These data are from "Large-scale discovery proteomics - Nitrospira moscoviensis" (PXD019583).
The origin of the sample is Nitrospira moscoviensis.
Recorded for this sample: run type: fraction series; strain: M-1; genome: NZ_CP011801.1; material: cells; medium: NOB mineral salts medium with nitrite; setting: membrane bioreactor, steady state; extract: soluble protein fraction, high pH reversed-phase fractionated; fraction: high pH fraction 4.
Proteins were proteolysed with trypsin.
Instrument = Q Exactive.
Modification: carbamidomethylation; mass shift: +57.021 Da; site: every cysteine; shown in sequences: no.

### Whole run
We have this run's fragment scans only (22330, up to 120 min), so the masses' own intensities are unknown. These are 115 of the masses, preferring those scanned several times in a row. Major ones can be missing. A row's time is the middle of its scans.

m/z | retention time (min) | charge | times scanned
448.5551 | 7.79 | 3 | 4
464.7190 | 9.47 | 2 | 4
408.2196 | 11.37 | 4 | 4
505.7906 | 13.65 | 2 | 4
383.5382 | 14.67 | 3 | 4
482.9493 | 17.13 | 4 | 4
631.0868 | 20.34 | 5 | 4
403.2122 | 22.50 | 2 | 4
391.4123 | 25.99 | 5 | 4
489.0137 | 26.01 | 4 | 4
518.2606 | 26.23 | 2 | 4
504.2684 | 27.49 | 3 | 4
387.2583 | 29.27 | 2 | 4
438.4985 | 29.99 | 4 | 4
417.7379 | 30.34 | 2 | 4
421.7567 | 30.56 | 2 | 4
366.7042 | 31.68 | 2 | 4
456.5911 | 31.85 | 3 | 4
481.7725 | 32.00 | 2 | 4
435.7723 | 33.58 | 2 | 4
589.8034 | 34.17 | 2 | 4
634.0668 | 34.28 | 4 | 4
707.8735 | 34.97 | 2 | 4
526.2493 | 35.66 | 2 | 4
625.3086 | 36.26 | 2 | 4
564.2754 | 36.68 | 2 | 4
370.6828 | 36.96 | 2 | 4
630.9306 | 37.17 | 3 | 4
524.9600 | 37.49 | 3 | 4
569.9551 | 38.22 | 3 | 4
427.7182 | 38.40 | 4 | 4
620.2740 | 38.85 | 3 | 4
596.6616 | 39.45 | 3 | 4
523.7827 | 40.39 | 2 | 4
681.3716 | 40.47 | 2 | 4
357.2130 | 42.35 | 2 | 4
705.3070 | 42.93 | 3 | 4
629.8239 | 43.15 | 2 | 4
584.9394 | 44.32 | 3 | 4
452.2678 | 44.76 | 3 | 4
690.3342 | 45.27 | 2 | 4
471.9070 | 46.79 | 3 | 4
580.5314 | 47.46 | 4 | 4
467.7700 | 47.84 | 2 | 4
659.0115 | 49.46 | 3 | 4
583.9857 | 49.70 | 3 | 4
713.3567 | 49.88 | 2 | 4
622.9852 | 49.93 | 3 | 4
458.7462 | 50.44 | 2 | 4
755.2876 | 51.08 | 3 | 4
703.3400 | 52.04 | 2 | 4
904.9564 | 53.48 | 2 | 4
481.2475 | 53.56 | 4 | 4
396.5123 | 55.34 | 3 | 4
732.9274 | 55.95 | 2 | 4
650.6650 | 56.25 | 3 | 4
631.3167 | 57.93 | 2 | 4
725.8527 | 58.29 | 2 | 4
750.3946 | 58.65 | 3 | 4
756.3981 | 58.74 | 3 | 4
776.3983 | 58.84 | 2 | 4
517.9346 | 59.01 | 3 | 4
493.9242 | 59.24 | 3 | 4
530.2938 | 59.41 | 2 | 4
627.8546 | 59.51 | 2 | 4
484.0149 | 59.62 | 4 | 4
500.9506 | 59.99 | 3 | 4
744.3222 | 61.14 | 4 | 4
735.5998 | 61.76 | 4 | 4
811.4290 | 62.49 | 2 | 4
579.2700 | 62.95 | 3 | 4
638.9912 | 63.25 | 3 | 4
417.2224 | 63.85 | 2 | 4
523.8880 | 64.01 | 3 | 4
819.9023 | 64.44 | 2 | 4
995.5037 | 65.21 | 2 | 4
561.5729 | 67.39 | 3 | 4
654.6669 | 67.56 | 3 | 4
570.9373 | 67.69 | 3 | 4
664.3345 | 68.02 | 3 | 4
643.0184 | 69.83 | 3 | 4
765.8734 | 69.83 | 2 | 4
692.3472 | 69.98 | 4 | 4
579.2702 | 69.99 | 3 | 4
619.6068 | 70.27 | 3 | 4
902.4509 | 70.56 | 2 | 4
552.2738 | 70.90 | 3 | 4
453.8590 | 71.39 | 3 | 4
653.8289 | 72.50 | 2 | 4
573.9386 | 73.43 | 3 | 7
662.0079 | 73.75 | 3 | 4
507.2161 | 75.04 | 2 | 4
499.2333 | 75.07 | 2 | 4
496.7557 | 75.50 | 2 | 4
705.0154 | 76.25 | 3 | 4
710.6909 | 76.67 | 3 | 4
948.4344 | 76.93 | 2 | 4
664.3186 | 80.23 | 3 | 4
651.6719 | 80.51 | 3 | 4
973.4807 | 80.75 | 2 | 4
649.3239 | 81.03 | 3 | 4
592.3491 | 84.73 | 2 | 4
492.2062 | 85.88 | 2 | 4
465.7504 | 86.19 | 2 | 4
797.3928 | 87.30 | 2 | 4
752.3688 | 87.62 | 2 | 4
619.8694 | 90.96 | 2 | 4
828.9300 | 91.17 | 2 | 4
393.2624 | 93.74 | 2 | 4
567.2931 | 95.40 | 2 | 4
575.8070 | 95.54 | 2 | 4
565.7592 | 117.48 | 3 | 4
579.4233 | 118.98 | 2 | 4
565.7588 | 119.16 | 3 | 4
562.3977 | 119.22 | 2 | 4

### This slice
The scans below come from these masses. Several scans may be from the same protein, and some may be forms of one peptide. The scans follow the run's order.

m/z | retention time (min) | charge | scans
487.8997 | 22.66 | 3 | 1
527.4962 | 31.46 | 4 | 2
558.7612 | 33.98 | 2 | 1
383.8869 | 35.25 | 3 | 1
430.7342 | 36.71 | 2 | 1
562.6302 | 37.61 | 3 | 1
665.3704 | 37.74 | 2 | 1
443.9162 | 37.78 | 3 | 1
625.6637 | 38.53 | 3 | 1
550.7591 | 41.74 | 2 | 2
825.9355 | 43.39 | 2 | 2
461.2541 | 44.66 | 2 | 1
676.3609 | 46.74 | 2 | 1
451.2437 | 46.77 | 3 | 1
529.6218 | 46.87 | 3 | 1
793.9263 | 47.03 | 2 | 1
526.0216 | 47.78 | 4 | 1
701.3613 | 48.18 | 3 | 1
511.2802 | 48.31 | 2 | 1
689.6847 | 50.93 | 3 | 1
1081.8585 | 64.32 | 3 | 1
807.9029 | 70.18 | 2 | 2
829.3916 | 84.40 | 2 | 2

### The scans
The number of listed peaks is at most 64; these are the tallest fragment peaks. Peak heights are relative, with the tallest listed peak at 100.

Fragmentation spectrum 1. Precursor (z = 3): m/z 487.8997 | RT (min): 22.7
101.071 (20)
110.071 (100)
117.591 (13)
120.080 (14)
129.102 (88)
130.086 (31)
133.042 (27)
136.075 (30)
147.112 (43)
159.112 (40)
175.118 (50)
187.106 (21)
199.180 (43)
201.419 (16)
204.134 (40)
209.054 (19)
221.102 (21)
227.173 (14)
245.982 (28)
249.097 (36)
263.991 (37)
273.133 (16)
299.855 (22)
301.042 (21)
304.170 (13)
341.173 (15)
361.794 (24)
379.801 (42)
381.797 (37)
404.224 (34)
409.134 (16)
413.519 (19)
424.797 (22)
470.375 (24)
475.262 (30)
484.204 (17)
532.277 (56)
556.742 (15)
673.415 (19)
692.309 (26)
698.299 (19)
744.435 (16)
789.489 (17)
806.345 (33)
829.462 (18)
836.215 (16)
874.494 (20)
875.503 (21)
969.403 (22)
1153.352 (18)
Fragment assignments: 110.071 is H immonium, 532.277 is y5, 175.118 is y1, 199.180 is a2, 404.224 is y3, 806.345 is y7, 136.075 is Y immonium, 475.262 is y4, 133.042 is C(cam) immonium, 692.309 is y6, 969.403 is y8, 101.071 is Q immonium, 227.173 is b2
Sequence: LLEHYNCGAQTR
Confidence: firm
Protein: Formate dehydrogenase, alpha subunit (fdsA, A0A0K2GHV6)

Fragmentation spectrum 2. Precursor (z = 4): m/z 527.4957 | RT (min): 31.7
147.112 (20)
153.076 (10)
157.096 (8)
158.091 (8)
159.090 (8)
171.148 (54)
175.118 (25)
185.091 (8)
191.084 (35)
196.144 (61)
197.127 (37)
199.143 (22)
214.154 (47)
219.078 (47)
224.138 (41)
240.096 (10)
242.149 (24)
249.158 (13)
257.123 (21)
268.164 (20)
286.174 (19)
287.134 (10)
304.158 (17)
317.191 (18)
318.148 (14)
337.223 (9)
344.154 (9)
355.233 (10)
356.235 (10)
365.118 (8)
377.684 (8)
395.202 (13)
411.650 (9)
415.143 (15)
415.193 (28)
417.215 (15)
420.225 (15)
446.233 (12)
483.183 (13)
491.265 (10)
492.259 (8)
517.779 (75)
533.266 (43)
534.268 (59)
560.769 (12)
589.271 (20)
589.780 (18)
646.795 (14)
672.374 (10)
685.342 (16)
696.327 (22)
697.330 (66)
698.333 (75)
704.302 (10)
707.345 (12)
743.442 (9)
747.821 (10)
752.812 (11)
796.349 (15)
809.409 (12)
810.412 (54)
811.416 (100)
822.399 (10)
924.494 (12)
Fragment assignments: 171.148 is a2, 199.143 is b2, 268.164 is b3-H2O, 147.112 is y1, 589.271 is y11++, 286.174 is b3, 685.342 is y6, 420.225 is y3, 796.349 is y15++, 417.215 is b4, 646.795 is y12++, 560.769 is y10++, 747.821 is y14++, 822.399 is y7, 491.265 is y4, 704.302 is y13++
Sequence: VVSMVPSDDGPSNHGHACLK
Confidence: firm
Protein: Formate dehydrogenase, alpha subunit (fdsA, A0A0K2GHV6)

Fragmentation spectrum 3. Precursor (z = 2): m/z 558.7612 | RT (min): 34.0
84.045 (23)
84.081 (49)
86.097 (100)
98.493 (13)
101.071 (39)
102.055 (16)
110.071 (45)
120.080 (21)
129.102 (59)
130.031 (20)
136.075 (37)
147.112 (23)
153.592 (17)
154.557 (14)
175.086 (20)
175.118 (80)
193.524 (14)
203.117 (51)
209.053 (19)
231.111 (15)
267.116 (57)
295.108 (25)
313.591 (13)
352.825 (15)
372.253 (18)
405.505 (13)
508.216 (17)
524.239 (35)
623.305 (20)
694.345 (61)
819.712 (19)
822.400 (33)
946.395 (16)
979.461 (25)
Fragment assignments: 175.118 is y1, 694.345 is y6, 267.116 is a2, 101.071 is Q immonium, 136.075 is Y immonium, 524.239 is y4, 822.400 is y7, 295.108 is b2, 84.045 is Q-NH3 immonium, 120.080 is F immonium, 623.305 is y5, 231.111 is b2-CH4SO
Sequence: M[Oxidation]FQAVYADR
Confidence: firm
Protein: Tll0287-like domain-containing protein (NITMOv2_1038, A0A0K2G9E0)

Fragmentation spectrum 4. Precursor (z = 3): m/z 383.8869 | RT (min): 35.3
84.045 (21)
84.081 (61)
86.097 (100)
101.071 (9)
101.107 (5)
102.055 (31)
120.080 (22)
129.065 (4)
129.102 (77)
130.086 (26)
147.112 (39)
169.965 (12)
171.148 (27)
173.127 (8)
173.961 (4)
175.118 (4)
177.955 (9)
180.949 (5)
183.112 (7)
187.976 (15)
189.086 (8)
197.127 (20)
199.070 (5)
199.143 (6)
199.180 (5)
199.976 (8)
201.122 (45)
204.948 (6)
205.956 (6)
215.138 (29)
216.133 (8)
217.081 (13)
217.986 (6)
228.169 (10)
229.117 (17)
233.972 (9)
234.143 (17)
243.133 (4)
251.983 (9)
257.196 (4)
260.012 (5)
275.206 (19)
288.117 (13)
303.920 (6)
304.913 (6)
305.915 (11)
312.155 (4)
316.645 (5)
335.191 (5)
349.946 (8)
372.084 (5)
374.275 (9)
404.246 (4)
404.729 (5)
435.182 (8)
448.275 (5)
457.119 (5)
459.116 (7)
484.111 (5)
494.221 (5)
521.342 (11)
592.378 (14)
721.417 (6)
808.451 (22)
Fragment assignments: 86.097 is L/I immonium, 129.102 is y1-H2O, 84.081 is K-NH3 immonium, 201.122 is a2, 147.112 is y1, 102.055 is E immonium, 130.086 is y1-NH3, 120.080 is F immonium, 808.451 is y7, 84.045 is E-H2O immonium, 275.206 is y2, 229.117 is b2, 592.378 is y5, 288.117 is SEA internal, 521.342 is y4, 374.275 is y3, 435.182 is SEAF internal, 721.417 is y6, 101.107 is K immonium, 404.729 is y7++, 257.196 is y2-H2O
Sequence: VELSEAFVKK
Confidence: firm
Protein: Nitrate ABC transporter, integral membrane subunit (Modular protein) (nrtB, A0A0K2G9T2)

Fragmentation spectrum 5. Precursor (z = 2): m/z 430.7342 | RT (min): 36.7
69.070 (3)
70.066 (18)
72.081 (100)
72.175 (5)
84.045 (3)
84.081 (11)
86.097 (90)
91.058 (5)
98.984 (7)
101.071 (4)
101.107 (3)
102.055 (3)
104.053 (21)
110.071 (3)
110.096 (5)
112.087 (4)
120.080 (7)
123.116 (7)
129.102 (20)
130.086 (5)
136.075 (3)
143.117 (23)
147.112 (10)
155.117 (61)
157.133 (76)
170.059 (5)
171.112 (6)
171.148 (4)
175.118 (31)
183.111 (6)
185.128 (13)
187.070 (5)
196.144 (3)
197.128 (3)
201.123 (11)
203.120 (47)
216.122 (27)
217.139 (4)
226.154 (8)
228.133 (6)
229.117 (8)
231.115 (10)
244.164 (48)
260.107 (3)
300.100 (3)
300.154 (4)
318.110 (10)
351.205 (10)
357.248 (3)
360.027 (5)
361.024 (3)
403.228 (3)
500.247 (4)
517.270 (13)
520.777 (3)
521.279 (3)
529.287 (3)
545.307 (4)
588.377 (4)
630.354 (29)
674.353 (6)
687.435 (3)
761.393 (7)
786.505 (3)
Fragment assignments: 72.081 is V immonium, 86.097 is L/I immonium, 203.120 is a2, 175.118 is y1, 630.354 is y5, 104.053 is M immonium, 517.270 is y4, 201.123 is LD-CO internal, 231.115 is b2, 229.117 is LD internal, 761.393 is y6, 228.133 is LN internal, 112.087 is R-NH3 immonium, 500.247 is y4-NH3, 403.228 is y3
Sequence: VMLNLDR
Confidence: firm
Protein: Beta-ketoacyl-[acyl-carrier-protein] synthase III (fabH, A0A0K2G811)

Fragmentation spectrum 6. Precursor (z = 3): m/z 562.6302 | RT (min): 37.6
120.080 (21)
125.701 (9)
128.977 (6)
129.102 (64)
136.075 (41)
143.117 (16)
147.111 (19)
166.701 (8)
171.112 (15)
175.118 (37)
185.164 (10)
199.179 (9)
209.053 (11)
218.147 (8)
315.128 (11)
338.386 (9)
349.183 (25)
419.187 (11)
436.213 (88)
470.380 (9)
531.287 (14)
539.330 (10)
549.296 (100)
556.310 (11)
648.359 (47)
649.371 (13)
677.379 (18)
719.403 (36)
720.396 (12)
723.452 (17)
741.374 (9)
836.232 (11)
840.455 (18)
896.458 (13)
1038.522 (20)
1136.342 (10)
Fragment assignments: 549.296 is y5, 436.213 is y4, 648.359 is y6, 175.118 is y1, 719.403 is y7, 349.183 is y3, 1038.522 is b11, 143.117 is AV-CO internal, 171.112 is AV internal, 531.287 is y5-H2O, 896.458 is b9, 419.187 is y4-NH3, 315.128 is DQA internal, 556.310 is b5
Sequence: IKDQAGPDAAAVISSSR
Confidence: firm
Protein: Formate dehydrogenase, alpha subunit (fdsA, A0A0K2GHV6)

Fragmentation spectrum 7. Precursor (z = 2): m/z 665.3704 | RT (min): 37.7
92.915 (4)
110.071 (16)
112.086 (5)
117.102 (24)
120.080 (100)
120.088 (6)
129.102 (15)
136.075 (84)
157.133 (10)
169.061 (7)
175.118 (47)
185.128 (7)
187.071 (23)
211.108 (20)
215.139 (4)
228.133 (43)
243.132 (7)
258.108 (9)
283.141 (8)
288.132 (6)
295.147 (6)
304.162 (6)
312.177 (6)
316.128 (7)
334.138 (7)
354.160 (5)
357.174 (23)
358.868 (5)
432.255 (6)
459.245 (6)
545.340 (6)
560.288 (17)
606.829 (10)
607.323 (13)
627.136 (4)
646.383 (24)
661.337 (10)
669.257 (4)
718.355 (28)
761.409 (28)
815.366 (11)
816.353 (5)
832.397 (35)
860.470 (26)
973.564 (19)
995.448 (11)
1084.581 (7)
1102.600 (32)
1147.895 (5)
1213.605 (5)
Fragment assignments: 175.118 is y1, 228.133 is b2, 1102.600 is y9, 761.409 is y6, 860.470 is y7, 646.383 is y5, 357.174 is b3, 211.108 is b2-NH3, 973.564 is y8, 607.323 is y10-NH3++, 606.829 is y10-H2O++, 1084.581 is y9-H2O, 545.340 is y4, 304.162 is y2, 432.255 is y3, 112.086 is R-NH3 immonium
Sequence: VQELVDTLKER
Confidence: firm
Protein: Citramalate synthase (NITMOv2_4464, A0A0K2GIQ1)
Further peaks fit a co-eluting peptide: EGFYNGTTFHR/2 at m/z 664.80, with 187.071 is b2, 312.177 is y2, 334.138 is b3, 459.245 is y3, 560.288 is y4, 661.337 is y5, 718.355 is y6, 832.397 is y7

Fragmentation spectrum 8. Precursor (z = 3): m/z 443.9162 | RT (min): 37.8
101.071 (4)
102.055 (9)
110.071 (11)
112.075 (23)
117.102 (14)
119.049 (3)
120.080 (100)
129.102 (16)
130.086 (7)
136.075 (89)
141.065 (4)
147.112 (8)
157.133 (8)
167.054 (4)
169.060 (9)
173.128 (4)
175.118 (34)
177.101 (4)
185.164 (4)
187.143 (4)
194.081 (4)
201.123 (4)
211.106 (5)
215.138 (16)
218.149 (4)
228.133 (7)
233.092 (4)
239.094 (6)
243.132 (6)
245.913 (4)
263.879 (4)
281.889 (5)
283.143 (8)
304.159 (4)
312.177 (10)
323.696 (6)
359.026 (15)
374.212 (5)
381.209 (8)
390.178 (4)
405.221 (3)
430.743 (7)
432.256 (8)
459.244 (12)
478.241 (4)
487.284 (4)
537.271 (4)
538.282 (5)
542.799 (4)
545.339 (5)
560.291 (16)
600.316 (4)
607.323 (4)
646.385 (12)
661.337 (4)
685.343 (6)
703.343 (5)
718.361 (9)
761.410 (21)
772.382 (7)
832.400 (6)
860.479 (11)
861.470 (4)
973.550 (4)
The same neutral mass as scan 7, at another charge and at about the same time. The peaks in common include scan 7's b2, y1, y2, y3, y4, y5, y6 and y7.
Fragment assignments: 175.118 is y1, 761.410 is y6, 646.385 is y5, 860.479 is y7, 102.055 is E immonium, 432.256 is y3, 381.209 is y6++, 228.133 is b2, 430.743 is y7++, 323.696 is y5++, 545.339 is y4, 211.106 is b2-NH3, 101.071 is Q immonium, 607.323 is y10-NH3++, 542.799 is y9-H2O++, 304.159 is y2, 487.284 is y8++
Sequence: VQELVDTLKER
Confidence: firm
Protein: Citramalate synthase (NITMOv2_4464, A0A0K2GIQ1)
Further peaks fit a co-eluting peptide: EGFYNGTTFHR/3 at m/z 443.54, with 312.177 is y2, 459.244 is y3, 560.291 is y4, 661.337 is y5, 718.361 is y6, 832.400 is y7

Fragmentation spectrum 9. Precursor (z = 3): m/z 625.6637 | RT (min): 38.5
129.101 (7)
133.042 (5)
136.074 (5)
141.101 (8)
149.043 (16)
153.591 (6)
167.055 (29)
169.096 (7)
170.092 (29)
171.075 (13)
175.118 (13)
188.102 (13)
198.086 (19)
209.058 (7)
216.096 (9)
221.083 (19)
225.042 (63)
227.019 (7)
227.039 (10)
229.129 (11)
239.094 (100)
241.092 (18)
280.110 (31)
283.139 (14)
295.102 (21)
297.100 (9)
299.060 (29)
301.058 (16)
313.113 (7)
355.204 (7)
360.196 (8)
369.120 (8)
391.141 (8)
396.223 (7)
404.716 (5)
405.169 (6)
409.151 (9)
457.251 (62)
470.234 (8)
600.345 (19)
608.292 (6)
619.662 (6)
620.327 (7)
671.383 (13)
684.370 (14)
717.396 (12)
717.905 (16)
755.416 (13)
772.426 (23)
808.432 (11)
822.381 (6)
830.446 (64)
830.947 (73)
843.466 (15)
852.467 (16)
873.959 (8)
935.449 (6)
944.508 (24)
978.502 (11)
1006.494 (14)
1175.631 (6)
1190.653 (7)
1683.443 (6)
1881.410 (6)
Fragment assignments: 830.947 is y17++ iso1, 830.446 is y17++, 457.251 is y5, 198.086 is b2-H2O, 852.467 is y9, 684.370 is y7, 1006.494 is b10-NH3, 283.139 is PAN internal, 175.118 is y1, 188.102 is a2, 755.416 is y8, 717.396 is y15++, 229.129 is y5++, 216.096 is b2, 360.196 is y4, 470.234 is PESR internal, 873.959 is y18++, 1190.653 is y13, 396.223 is PANL internal, 619.662 is precursor-H2O+++, 935.449 is b9-NH3, 822.381 is b8-NH3
Sequence: QSPESRPGIAPANLPGAGR
Confidence: firm
Protein: LysM domain-containing protein (NITMOv2_3366, A0A0K2GFM2)
Further peaks fit a co-eluting peptide: CFTATAGPGTLR/2 at m/z 626.31, with 409.151 is b3, 600.345 is y6, 671.383 is y7, 772.426 is y8, 843.466 is y9, 944.508 is y10

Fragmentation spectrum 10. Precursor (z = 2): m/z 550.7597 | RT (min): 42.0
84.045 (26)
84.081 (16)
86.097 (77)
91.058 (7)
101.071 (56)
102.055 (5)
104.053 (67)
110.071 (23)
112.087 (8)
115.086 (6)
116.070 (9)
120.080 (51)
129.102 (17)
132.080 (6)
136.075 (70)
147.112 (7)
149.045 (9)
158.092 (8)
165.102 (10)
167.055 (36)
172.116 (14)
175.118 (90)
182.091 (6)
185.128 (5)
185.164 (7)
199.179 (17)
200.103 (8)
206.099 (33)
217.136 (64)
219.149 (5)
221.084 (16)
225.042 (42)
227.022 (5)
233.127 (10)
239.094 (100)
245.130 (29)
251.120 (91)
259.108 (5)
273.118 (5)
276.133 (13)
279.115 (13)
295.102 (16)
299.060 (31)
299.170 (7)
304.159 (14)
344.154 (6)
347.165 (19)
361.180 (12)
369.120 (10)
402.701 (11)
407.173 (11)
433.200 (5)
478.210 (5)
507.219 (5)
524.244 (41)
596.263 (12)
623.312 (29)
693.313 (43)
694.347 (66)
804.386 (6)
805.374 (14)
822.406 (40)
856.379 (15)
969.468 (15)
Compared with scan 3, the neutral mass is about 16.00 Da lighter. Shared peaks include scan 3's y1, y4, y5, y6 and y7.
Fragment assignments: 251.120 is a2, 175.118 is y1, 136.075 is Y immonium, 104.053 is M immonium, 694.347 is y6, 101.071 is Q immonium, 120.080 is F immonium, 524.244 is y4, 822.406 is y7, 623.312 is y5, 84.045 is Q-NH3 immonium, 969.468 is y8, 805.374 is y7-NH3, 279.115 is b2, 276.133 is FQ internal, 361.180 is y3, 407.173 is b3, 402.701 is y7-H2O++, 200.103 is QA internal, 158.092 is y1-NH3, 112.087 is R-NH3 immonium, 299.170 is QAV internal, 344.154 is y3-NH3, 273.118 is y2-NH3, 478.210 is b4, 507.219 is y4-NH3
Sequence: MFQAVYADR
Confidence: firm
Protein: Tll0287-like domain-containing protein (NITMOv2_1038, A0A0K2G9E0)

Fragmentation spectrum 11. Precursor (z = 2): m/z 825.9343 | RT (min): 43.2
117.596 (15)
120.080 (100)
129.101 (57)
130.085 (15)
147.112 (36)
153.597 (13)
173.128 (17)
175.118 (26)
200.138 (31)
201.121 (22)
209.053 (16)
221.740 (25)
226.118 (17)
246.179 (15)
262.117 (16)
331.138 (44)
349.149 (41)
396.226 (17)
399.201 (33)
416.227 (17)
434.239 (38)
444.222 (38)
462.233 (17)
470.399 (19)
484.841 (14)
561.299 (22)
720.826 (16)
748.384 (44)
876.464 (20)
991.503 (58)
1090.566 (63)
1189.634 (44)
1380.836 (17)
Fragment assignments: 120.080 is F immonium, 1090.566 is y10, 991.503 is y9, 129.101 is y1-H2O, 1189.634 is y11, 331.138 is b4-H2O, 748.384 is y7, 349.149 is b4, 434.239 is a5, 444.222 is b5-H2O, 147.112 is y1, 561.299 is b6, 201.121 is SL internal, 876.464 is y8, 462.233 is b5, 173.128 is SL-CO internal, 262.117 is b3, 246.179 is y2, 130.085 is y1-NH3
Sequence: GGFSLVVDKGSEQTVK
Confidence: firm
Protein: Putative Periplasmic chaperone Skp (NITMOv2_1689, A0A0K2GB62)

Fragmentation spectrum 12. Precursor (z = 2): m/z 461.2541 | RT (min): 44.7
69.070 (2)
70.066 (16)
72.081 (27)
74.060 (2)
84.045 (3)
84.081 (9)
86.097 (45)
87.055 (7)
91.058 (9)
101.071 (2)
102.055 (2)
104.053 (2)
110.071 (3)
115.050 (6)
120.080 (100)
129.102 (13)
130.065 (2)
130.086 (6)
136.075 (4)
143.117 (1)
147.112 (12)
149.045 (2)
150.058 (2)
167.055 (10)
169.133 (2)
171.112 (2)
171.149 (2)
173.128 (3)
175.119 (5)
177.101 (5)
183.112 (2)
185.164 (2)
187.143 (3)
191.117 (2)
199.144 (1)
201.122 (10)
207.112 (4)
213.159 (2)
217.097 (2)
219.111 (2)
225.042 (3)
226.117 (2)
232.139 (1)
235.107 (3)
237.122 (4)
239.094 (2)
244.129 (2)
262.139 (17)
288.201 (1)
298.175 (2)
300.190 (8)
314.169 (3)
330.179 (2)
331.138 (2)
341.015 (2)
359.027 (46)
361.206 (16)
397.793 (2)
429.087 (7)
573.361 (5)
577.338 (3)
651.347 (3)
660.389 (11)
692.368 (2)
Against scan 11, the neutral mass is about 729.36 Da lighter. The peaks in common include that scan's y1. Shifted by that mass: that scan's y9 to 262.139 (y2 here), y10 to 361.206 (y3 here).
Fragment assignments: 120.080 is F immonium, 86.097 is L/I immonium, 72.081 is V immonium, 262.139 is y2, 361.206 is y3, 129.102 is y1-H2O, 147.112 is y1, 660.389 is y6, 201.122 is SL internal, 84.081 is K-NH3 immonium, 300.190 is SLV internal, 87.055 is a2, 130.086 is y1-NH3, 115.050 is b2, 573.361 is y5, 207.112 is FS-CO internal, 235.107 is FS internal, 173.128 is SL-CO internal, 314.169 is VVD internal, 244.129 is y2-H2O, 171.149 is VV-CO internal, 213.159 is LV internal, 185.164 is LV-CO internal, 183.112 is SL-H2O internal, 217.097 is FS-H2O internal, 331.138 is b4-H2O, 199.144 is VV internal
Sequence: GGFSLVVDK
Confidence: firm
Protein: Putative Periplasmic chaperone Skp (NITMOv2_1689, A0A0K2GB62)

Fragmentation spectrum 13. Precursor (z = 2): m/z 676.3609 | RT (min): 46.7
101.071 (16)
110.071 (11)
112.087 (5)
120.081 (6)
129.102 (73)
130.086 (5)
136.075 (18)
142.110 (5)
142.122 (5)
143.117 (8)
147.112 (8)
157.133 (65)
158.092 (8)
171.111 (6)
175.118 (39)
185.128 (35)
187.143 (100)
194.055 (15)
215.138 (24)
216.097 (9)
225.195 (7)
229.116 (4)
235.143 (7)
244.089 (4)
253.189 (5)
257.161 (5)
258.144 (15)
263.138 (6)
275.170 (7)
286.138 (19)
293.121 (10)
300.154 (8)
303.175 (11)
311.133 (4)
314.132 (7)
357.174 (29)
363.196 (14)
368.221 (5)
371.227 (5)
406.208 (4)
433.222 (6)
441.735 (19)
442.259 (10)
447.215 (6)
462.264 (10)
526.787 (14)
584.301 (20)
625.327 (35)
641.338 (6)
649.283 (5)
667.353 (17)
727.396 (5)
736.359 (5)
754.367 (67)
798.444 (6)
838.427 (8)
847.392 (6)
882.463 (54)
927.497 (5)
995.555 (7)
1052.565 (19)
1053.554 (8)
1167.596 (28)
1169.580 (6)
Fragment assignments: 754.367 is y6, 157.133 is a2, 882.463 is y7, 175.118 is y1, 185.128 is b2, 625.327 is y5, 357.174 is b4, 1167.596 is y10, 584.301 is y10++, 1052.565 is y9, 286.138 is LDG internal, 441.735 is y7++, 136.075 is Y immonium, 667.353 is precursor-H2O++, 258.144 is KE internal, 526.787 is y9++, 363.196 is y3, 462.264 is y4, 143.117 is GL-CO internal, 300.154 is b3, 158.092 is y1-NH3, 235.143 is YV-CO internal, 995.555 is y8, 433.222 is y7-NH3++, 263.138 is YV internal, 171.111 is GL internal, 112.087 is R-NH3 immonium, 736.359 is y6-H2O, 371.227 is LKE internal, 727.396 is b7, 229.116 is LD internal
Sequence: ALDGLKEYVSTR
Confidence: firm
Protein: Putative Periplasmic chaperone Skp (NITMOv2_1689, A0A0K2GB62)

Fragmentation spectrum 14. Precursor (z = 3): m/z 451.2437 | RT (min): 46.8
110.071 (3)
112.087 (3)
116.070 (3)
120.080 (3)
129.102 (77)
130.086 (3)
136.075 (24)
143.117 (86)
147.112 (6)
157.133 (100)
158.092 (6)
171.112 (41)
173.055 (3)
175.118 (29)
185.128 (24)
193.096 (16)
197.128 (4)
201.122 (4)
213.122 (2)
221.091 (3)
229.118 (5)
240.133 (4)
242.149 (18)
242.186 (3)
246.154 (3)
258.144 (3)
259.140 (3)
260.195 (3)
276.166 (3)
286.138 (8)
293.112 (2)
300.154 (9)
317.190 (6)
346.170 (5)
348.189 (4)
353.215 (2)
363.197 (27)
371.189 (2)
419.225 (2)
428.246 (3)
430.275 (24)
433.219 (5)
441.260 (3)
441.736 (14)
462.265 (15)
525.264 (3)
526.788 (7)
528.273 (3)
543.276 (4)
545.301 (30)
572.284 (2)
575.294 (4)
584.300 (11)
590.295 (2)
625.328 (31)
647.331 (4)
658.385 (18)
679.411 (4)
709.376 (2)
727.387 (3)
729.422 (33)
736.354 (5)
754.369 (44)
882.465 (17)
The same neutral mass as scan 13, at another charge and at about the same time. Shared peaks include that scan's y3, y4, y5, y6, y7, y7++, y9++ and y10++.
Fragment assignments: 157.133 is a2, 754.369 is y6, 625.328 is y5, 175.118 is y1, 363.197 is y3, 185.128 is b2, 136.075 is Y immonium, 882.465 is y7, 462.265 is y4, 441.736 is y7++, 584.300 is y10++, 300.154 is b3, 286.138 is LDG internal, 526.788 is y9++, 158.092 is y1-NH3, 229.118 is LD internal, 346.170 is y3-NH3, 736.354 is y6-H2O, 433.219 is y7-NH3++, 201.122 is LD-CO internal, 575.294 is y10-H2O++, 240.133 is KE-H2O internal, 258.144 is KE internal, 259.140 is y2-NH3, 428.246 is GLKE internal, 276.166 is y2, 242.186 is LK internal, 173.055 is DG internal, 112.087 is R-NH3 immonium, 293.112 is EY internal
Sequence: ALDGLKEYVSTR
Confidence: firm
Protein: Putative Periplasmic chaperone Skp (NITMOv2_1689, A0A0K2GB62)
Further peaks fit a co-eluting peptide: GIALDLAAR/2 at m/z 450.27, with 171.112 is b2, 242.149 is b3, 246.154 is y2, 317.190 is y3, 430.275 is y4, 545.301 is y5, 658.385 is y6, 729.422 is y7

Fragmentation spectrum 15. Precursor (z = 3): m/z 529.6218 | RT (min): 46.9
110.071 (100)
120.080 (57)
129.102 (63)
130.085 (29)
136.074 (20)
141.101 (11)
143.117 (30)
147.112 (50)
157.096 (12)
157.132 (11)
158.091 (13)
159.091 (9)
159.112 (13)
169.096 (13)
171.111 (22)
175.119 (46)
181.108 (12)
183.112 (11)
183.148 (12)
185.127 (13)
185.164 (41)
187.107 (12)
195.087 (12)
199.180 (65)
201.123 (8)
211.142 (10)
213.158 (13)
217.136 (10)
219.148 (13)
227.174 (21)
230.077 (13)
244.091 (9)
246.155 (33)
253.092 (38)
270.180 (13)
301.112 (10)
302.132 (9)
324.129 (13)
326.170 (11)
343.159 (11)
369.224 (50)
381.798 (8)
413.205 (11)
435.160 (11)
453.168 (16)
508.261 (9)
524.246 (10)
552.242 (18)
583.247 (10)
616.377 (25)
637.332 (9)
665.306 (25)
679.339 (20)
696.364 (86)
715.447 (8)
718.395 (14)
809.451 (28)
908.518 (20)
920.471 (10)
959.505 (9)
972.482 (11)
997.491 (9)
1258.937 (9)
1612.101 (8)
Fragment assignments: 110.071 is H immonium, 696.364 is y6, 199.180 is a2, 369.224 is y3, 175.119 is y1, 809.451 is y7, 227.174 is b2, 679.339 is b6, 908.518 is y8, 453.168 is EEGH internal, 158.091 is y1-NH3, 324.129 is EGH internal
Sequence: LLEEGHVLPTEPPR
Confidence: good
Protein: Fido domain-containing protein (NITMOv2_4368, A0A0K2GIP9)

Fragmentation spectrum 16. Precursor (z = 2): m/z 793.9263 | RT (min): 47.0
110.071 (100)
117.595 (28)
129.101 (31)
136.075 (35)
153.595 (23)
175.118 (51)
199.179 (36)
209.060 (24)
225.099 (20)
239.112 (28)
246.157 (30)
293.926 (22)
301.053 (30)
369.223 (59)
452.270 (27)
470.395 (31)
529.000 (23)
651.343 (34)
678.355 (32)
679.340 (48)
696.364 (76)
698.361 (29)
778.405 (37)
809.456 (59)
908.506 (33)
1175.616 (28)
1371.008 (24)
Same neutral mass as scan 15, in a different charge state and at about the same time. The peaks in common include scan 15's b6, y1, y3 and y6.
Fragment assignments: 110.071 is H immonium, 696.364 is y6, 369.223 is y3, 175.118 is y1, 679.340 is b6, 778.405 is b7, 199.179 is a2, 651.343 is a6, 678.355 is y6-H2O
Sequence: LLEEGHVLPTEPPR
Confidence: good
Protein: Fido domain-containing protein (NITMOv2_4368, A0A0K2GIP9)

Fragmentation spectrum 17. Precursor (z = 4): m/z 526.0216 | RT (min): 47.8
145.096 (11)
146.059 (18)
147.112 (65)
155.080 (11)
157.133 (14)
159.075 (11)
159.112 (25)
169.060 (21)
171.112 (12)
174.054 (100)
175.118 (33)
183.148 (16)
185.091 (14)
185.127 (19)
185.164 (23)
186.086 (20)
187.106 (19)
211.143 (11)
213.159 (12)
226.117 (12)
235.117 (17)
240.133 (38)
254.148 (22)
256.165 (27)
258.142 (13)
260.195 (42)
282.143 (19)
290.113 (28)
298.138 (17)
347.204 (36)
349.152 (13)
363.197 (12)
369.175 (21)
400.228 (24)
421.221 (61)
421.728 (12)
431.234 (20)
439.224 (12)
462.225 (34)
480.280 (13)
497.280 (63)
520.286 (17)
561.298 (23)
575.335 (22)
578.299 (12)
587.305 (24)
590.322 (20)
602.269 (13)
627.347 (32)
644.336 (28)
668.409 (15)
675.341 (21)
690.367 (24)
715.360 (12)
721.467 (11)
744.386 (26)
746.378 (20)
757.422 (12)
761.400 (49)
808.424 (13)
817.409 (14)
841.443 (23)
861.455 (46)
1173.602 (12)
Fragment assignments: 147.112 is y1, 861.455 is y7, 260.195 is y2, 240.133 is ASV-H2O internal, 627.347 is y5, 587.305 is y10++, 169.060 is b2-NH3, 431.234 is y7++, 186.086 is b2, 282.143 is b3-NH3, 258.142 is ASV internal, 480.280 is y4, 602.269 is PHFGY internal, 1173.602 is y10, 439.224 is b5-H2O, 578.299 is y10-H2O++
Sequence: QGLASVEKDPSQPHFGYIK
Confidence: good
Protein: Tll0287-like domain-containing protein (NITMOv2_1038, A0A0K2G9E0)
Further peaks fit a co-eluting peptide: KFPEAALAANVDTAR/3 at m/z 525.28, with 175.118 is y1, 347.204 is y3, 561.298 is y5, 644.336 is b6, 675.341 is y6, 746.378 is y7, 757.422 is b7, 817.409 is y8

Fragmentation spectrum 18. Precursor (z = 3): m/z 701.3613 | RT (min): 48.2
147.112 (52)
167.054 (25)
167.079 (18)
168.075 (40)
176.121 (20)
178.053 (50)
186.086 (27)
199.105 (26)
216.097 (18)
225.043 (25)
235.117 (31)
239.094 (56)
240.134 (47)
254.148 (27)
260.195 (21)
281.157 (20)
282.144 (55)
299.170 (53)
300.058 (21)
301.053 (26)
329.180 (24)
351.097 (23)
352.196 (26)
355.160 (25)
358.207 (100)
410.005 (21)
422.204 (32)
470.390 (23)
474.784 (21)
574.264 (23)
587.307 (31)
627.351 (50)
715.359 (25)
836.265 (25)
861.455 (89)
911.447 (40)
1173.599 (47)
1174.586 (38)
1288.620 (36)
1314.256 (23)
Fragment assignments: 861.455 is y7, 282.144 is b3-NH3, 299.170 is b3, 147.112 is y1, 627.351 is y5, 1173.599 is y10, 168.075 is b2-H2O, 911.447 is b9-NH3, 1288.620 is y11, 587.307 is y10++, 235.117 is PH internal, 186.086 is b2, 352.196 is b4-H2O, 329.180 is GLAS internal, 260.195 is y2, 281.157 is b3-H2O, 216.097 is SQ internal
Sequence: QGLASVEKDPSQPHFGYIK as its M+1 isotope
Confidence: good
Protein: Tll0287-like domain-containing protein (NITMOv2_1038, A0A0K2G9E0)

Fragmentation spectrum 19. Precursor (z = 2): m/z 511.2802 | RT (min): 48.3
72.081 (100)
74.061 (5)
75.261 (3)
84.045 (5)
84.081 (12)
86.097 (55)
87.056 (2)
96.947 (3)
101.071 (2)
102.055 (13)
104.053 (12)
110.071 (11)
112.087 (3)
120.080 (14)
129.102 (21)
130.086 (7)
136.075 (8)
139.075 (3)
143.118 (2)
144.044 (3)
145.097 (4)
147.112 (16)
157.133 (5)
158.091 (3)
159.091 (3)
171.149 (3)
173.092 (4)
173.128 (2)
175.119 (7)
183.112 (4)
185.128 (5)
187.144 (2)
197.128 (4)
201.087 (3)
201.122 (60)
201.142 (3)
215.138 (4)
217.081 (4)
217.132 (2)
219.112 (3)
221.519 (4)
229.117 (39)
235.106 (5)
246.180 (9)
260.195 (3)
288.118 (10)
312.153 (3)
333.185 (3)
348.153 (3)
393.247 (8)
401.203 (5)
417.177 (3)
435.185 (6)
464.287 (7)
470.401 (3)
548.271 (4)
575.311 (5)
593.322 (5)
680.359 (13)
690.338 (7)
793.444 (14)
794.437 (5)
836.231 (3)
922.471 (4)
Compared with scan 4, the neutral mass is about 128.09 Da lighter. Shared peaks include that scan's b2 and y1. Shifted by that mass: scan 4's y3 to 246.180 (y2 here), y4 to 393.247 (y3 here), y5 to 464.287 (y4 here), y6 to 593.322 (y5 here), y7 to 680.359 (y6 here).
Fragment assignments: 72.081 is V immonium, 201.122 is a2, 86.097 is L/I immonium, 229.117 is b2, 129.102 is y1-H2O, 147.112 is y1, 793.444 is y7, 120.080 is F immonium, 102.055 is E immonium, 680.359 is y6, 84.081 is K-NH3 immonium, 288.118 is SEA internal, 246.180 is y2, 393.247 is y3, 130.086 is y1-NH3, 464.287 is y4, 435.185 is SEAF internal, 401.203 is LSEA internal, 575.311 is y5-H2O, 593.322 is y5, 84.045 is E-H2O immonium, 173.092 is EA-CO internal, 217.081 is SE internal, 219.112 is AF internal, 348.153 is EAF internal, 201.087 is EA internal
Sequence: VELSEAFVK
Confidence: firm
Protein: Nitrate ABC transporter, integral membrane subunit (Modular protein) (nrtB, A0A0K2G9T2)

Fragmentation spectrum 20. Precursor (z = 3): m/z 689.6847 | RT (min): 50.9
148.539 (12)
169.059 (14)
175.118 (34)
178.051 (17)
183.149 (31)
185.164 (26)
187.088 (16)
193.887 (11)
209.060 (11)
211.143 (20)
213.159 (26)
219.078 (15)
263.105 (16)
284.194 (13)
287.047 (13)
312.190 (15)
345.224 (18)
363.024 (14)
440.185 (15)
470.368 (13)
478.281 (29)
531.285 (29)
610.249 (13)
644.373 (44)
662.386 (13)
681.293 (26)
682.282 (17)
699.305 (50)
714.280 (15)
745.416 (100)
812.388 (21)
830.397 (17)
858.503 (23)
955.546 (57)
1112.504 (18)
Fragment assignments: 745.416 is y6, 955.546 is y8, 699.305 is b7, 644.373 is y5, 175.118 is y1, 183.149 is PL-CO internal, 531.285 is y4, 478.281 is y8++, 681.293 is b7-H2O, 858.503 is y7, 812.388 is b8, 211.143 is PL internal, 1112.504 is b11, 682.282 is b7-NH3, 312.190 is PLT internal, 440.185 is b4, 610.249 is b6-H2O
Sequence: NTHSSTAIEGNPLTLEQVR
Confidence: firm
Protein: Fido domain-containing protein (NITMOv2_4368, A0A0K2GIP9)

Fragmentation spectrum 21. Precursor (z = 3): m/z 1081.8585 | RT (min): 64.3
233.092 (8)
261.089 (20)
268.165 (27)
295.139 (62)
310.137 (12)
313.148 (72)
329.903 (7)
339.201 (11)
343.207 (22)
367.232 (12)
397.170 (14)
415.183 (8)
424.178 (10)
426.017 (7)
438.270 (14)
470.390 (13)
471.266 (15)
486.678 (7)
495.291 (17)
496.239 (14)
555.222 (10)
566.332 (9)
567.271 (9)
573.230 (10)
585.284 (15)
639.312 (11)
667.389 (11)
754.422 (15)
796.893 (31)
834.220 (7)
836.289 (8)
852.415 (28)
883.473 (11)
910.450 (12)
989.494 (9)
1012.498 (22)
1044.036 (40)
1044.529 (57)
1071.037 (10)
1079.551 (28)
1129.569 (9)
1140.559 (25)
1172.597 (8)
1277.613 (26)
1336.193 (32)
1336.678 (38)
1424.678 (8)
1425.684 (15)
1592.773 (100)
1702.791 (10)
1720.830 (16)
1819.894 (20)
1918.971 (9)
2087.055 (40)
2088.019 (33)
Fragment assignments: 1592.773 is y15, 313.148 is PSQ internal, 295.139 is PSQ-H2O internal, 1044.529 is y20++ iso1, 1044.036 is y20++, 2087.055 is y20, 1336.193 is y26++, 796.893 is y15++, 852.415 is y16-NH3++, 1079.551 is y21++, 268.165 is VAP internal, 1277.613 is y12, 1140.559 is y11, 1012.498 is y10, 343.207 is y3, 1819.894 is b18, 261.089 is b2, 495.291 is PAVVQ internal, 1720.830 is y16, 754.422 is y8, 585.284 is PTESVA internal, 471.266 is y5, 910.450 is y17++, 367.232 is PAVV internal, 883.473 is y9, 339.201 is VAPA internal, 639.312 is y12++, 667.389 is y7, 573.230 is b5, 555.222 is b5-H2O, 1071.037 is y21-NH3++, 1918.971 is y18, 233.092 is a2, 1172.597 is y23++, 1424.678 is b14, 415.183 is PTES internal
Sequence: MEPSQPTESVAPAVVQPAFHQEESPVGAPAR
Confidence: firm
Protein: LysM domain-containing protein (NITMOv2_3366, A0A0K2GFM2)

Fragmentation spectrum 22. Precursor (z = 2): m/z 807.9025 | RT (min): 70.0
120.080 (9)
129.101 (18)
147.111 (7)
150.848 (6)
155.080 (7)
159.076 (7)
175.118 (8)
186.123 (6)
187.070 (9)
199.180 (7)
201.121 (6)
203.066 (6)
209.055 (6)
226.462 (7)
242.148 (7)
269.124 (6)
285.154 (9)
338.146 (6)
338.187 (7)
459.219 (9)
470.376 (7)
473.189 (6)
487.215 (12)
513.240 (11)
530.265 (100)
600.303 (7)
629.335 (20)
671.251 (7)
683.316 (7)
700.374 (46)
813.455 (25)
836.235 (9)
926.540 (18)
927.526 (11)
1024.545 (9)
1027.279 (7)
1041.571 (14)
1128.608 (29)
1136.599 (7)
Fragment assignments: 530.265 is y6, 700.374 is y8, 1128.608 is y12, 813.455 is y9, 629.335 is y7, 926.540 is y10, 1041.571 is y11, 487.215 is b5, 513.240 is y6-NH3, 285.154 is GNL internal, 459.219 is a5, 1024.545 is y11-NH3, 175.118 is y1, 671.251 is b7-H2O, 155.080 is PG internal, 203.066 is b2, 201.121 is LS internal, 269.124 is PGGG internal
Sequence: SDGNLSDLIAVPGGGSR
Confidence: firm
Protein: Beta-ketoacyl-[acyl-carrier-protein] synthase III (fabH, A0A0K2G811)

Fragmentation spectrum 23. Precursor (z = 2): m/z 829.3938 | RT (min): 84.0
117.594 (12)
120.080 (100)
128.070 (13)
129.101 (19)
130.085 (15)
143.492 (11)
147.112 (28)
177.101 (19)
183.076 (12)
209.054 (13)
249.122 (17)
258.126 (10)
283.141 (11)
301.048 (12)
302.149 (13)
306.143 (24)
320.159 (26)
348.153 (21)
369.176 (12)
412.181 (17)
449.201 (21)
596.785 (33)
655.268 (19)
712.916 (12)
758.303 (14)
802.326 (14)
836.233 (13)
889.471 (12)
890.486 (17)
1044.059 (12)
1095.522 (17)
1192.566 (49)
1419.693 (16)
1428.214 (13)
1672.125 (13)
Fragment assignments: no assignments
Sequence: no reliable match

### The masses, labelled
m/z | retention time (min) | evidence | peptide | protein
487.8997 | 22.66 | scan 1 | LLEHYNCGAQTR | fdsA
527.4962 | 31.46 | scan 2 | VVSMVPSDDGPSNHGHACLK | fdsA
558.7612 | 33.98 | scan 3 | M[Oxidation]FQAVYADR | Tll0287-like domain-containing protein (A0A0K2G9E0)
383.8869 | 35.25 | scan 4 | VELSEAFVKK | nrtB
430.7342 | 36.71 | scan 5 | VMLNLDR | fabH
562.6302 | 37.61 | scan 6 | IKDQAGPDAAAVISSSR | fdsA
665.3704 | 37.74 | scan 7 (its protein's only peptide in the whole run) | VQELVDTLKER | Citramalate synthase (A0A0K2GIQ1) (rests on one peptide)
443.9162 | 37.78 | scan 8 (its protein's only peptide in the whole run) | VQELVDTLKER | Citramalate synthase (A0A0K2GIQ1) (rests on one peptide)
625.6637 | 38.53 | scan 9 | QSPESRPGIAPANLPGAGR | LysM domain-containing protein (A0A0K2GFM2)
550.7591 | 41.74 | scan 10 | MFQAVYADR | Tll0287-like domain-containing protein (A0A0K2G9E0)
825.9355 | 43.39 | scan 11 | GGFSLVVDKGSEQTVK | Putative Periplasmic chaperone Skp (A0A0K2GB62)
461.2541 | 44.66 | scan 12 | GGFSLVVDK | Putative Periplasmic chaperone Skp (A0A0K2GB62)
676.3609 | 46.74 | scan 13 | ALDGLKEYVSTR | Putative Periplasmic chaperone Skp (A0A0K2GB62)
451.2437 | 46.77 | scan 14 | ALDGLKEYVSTR | Putative Periplasmic chaperone Skp (A0A0K2GB62)
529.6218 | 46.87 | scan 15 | LLEEGHVLPTEPPR | Fido domain-containing protein (A0A0K2GIP9)
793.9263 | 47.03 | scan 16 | LLEEGHVLPTEPPR | Fido domain-containing protein (A0A0K2GIP9)
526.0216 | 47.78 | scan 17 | QGLASVEKDPSQPHFGYIK | Tll0287-like domain-containing protein (A0A0K2G9E0)
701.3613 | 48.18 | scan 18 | QGLASVEKDPSQPHFGYIK as its M+1 isotope | Tll0287-like domain-containing protein (A0A0K2G9E0)
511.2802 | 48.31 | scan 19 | VELSEAFVK | nrtB
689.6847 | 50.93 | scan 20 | NTHSSTAIEGNPLTLEQVR | Fido domain-containing protein (A0A0K2GIP9)
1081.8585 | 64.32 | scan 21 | MEPSQPTESVAPAVVQPAFHQEESPVGAPAR | LysM domain-containing protein (A0A0K2GFM2)
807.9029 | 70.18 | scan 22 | SDGNLSDLIAVPGGGSR | fabH
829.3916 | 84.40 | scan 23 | unassigned | -

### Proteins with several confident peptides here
- Scans 1, 2 and 6: 3 peptides of Formate dehydrogenase, alpha subunit (fdsA, A0A0K2GHV6). These scans cover residues 243-262, 306-322 and 788-799 of its 916 residues.
- Scans 3, 10, 17 and 18: 2 peptides of Tll0287-like domain-containing protein (NITMOv2_1038, A0A0K2G9E0). These scans cover residues 127-145 and 151-159 of its 197 residues.
- Scans 4 and 19: 2 peptides of Nitrate ABC transporter, integral membrane subunit (Modular protein) (nrtB, A0A0K2G9T2). These scans cover residues 114-123 of its 325 residues.
- Scans 5 and 22: 2 peptides of Beta-ketoacyl-[acyl-carrier-protein] synthase III (fabH, A0A0K2G811). These scans cover residues 181-197 and 272-278 of its 324 residues.
- Scans 9 and 21: 2 peptides of LysM domain-containing protein (NITMOv2_3366, A0A0K2GFM2). These scans cover residues 145-163 and 171-201 of its 264 residues.
- Scans 11, 12, 13 and 14: 3 peptides of Putative Periplasmic chaperone Skp (NITMOv2_1689, A0A0K2GB62). These scans cover residues 51-62 and 143-158 of its 182 residues.
- Scans 15, 16 and 20: 2 peptides of Fido domain-containing protein (NITMOv2_4368, A0A0K2GIP9). These scans cover residues 48-80 of its 334 residues.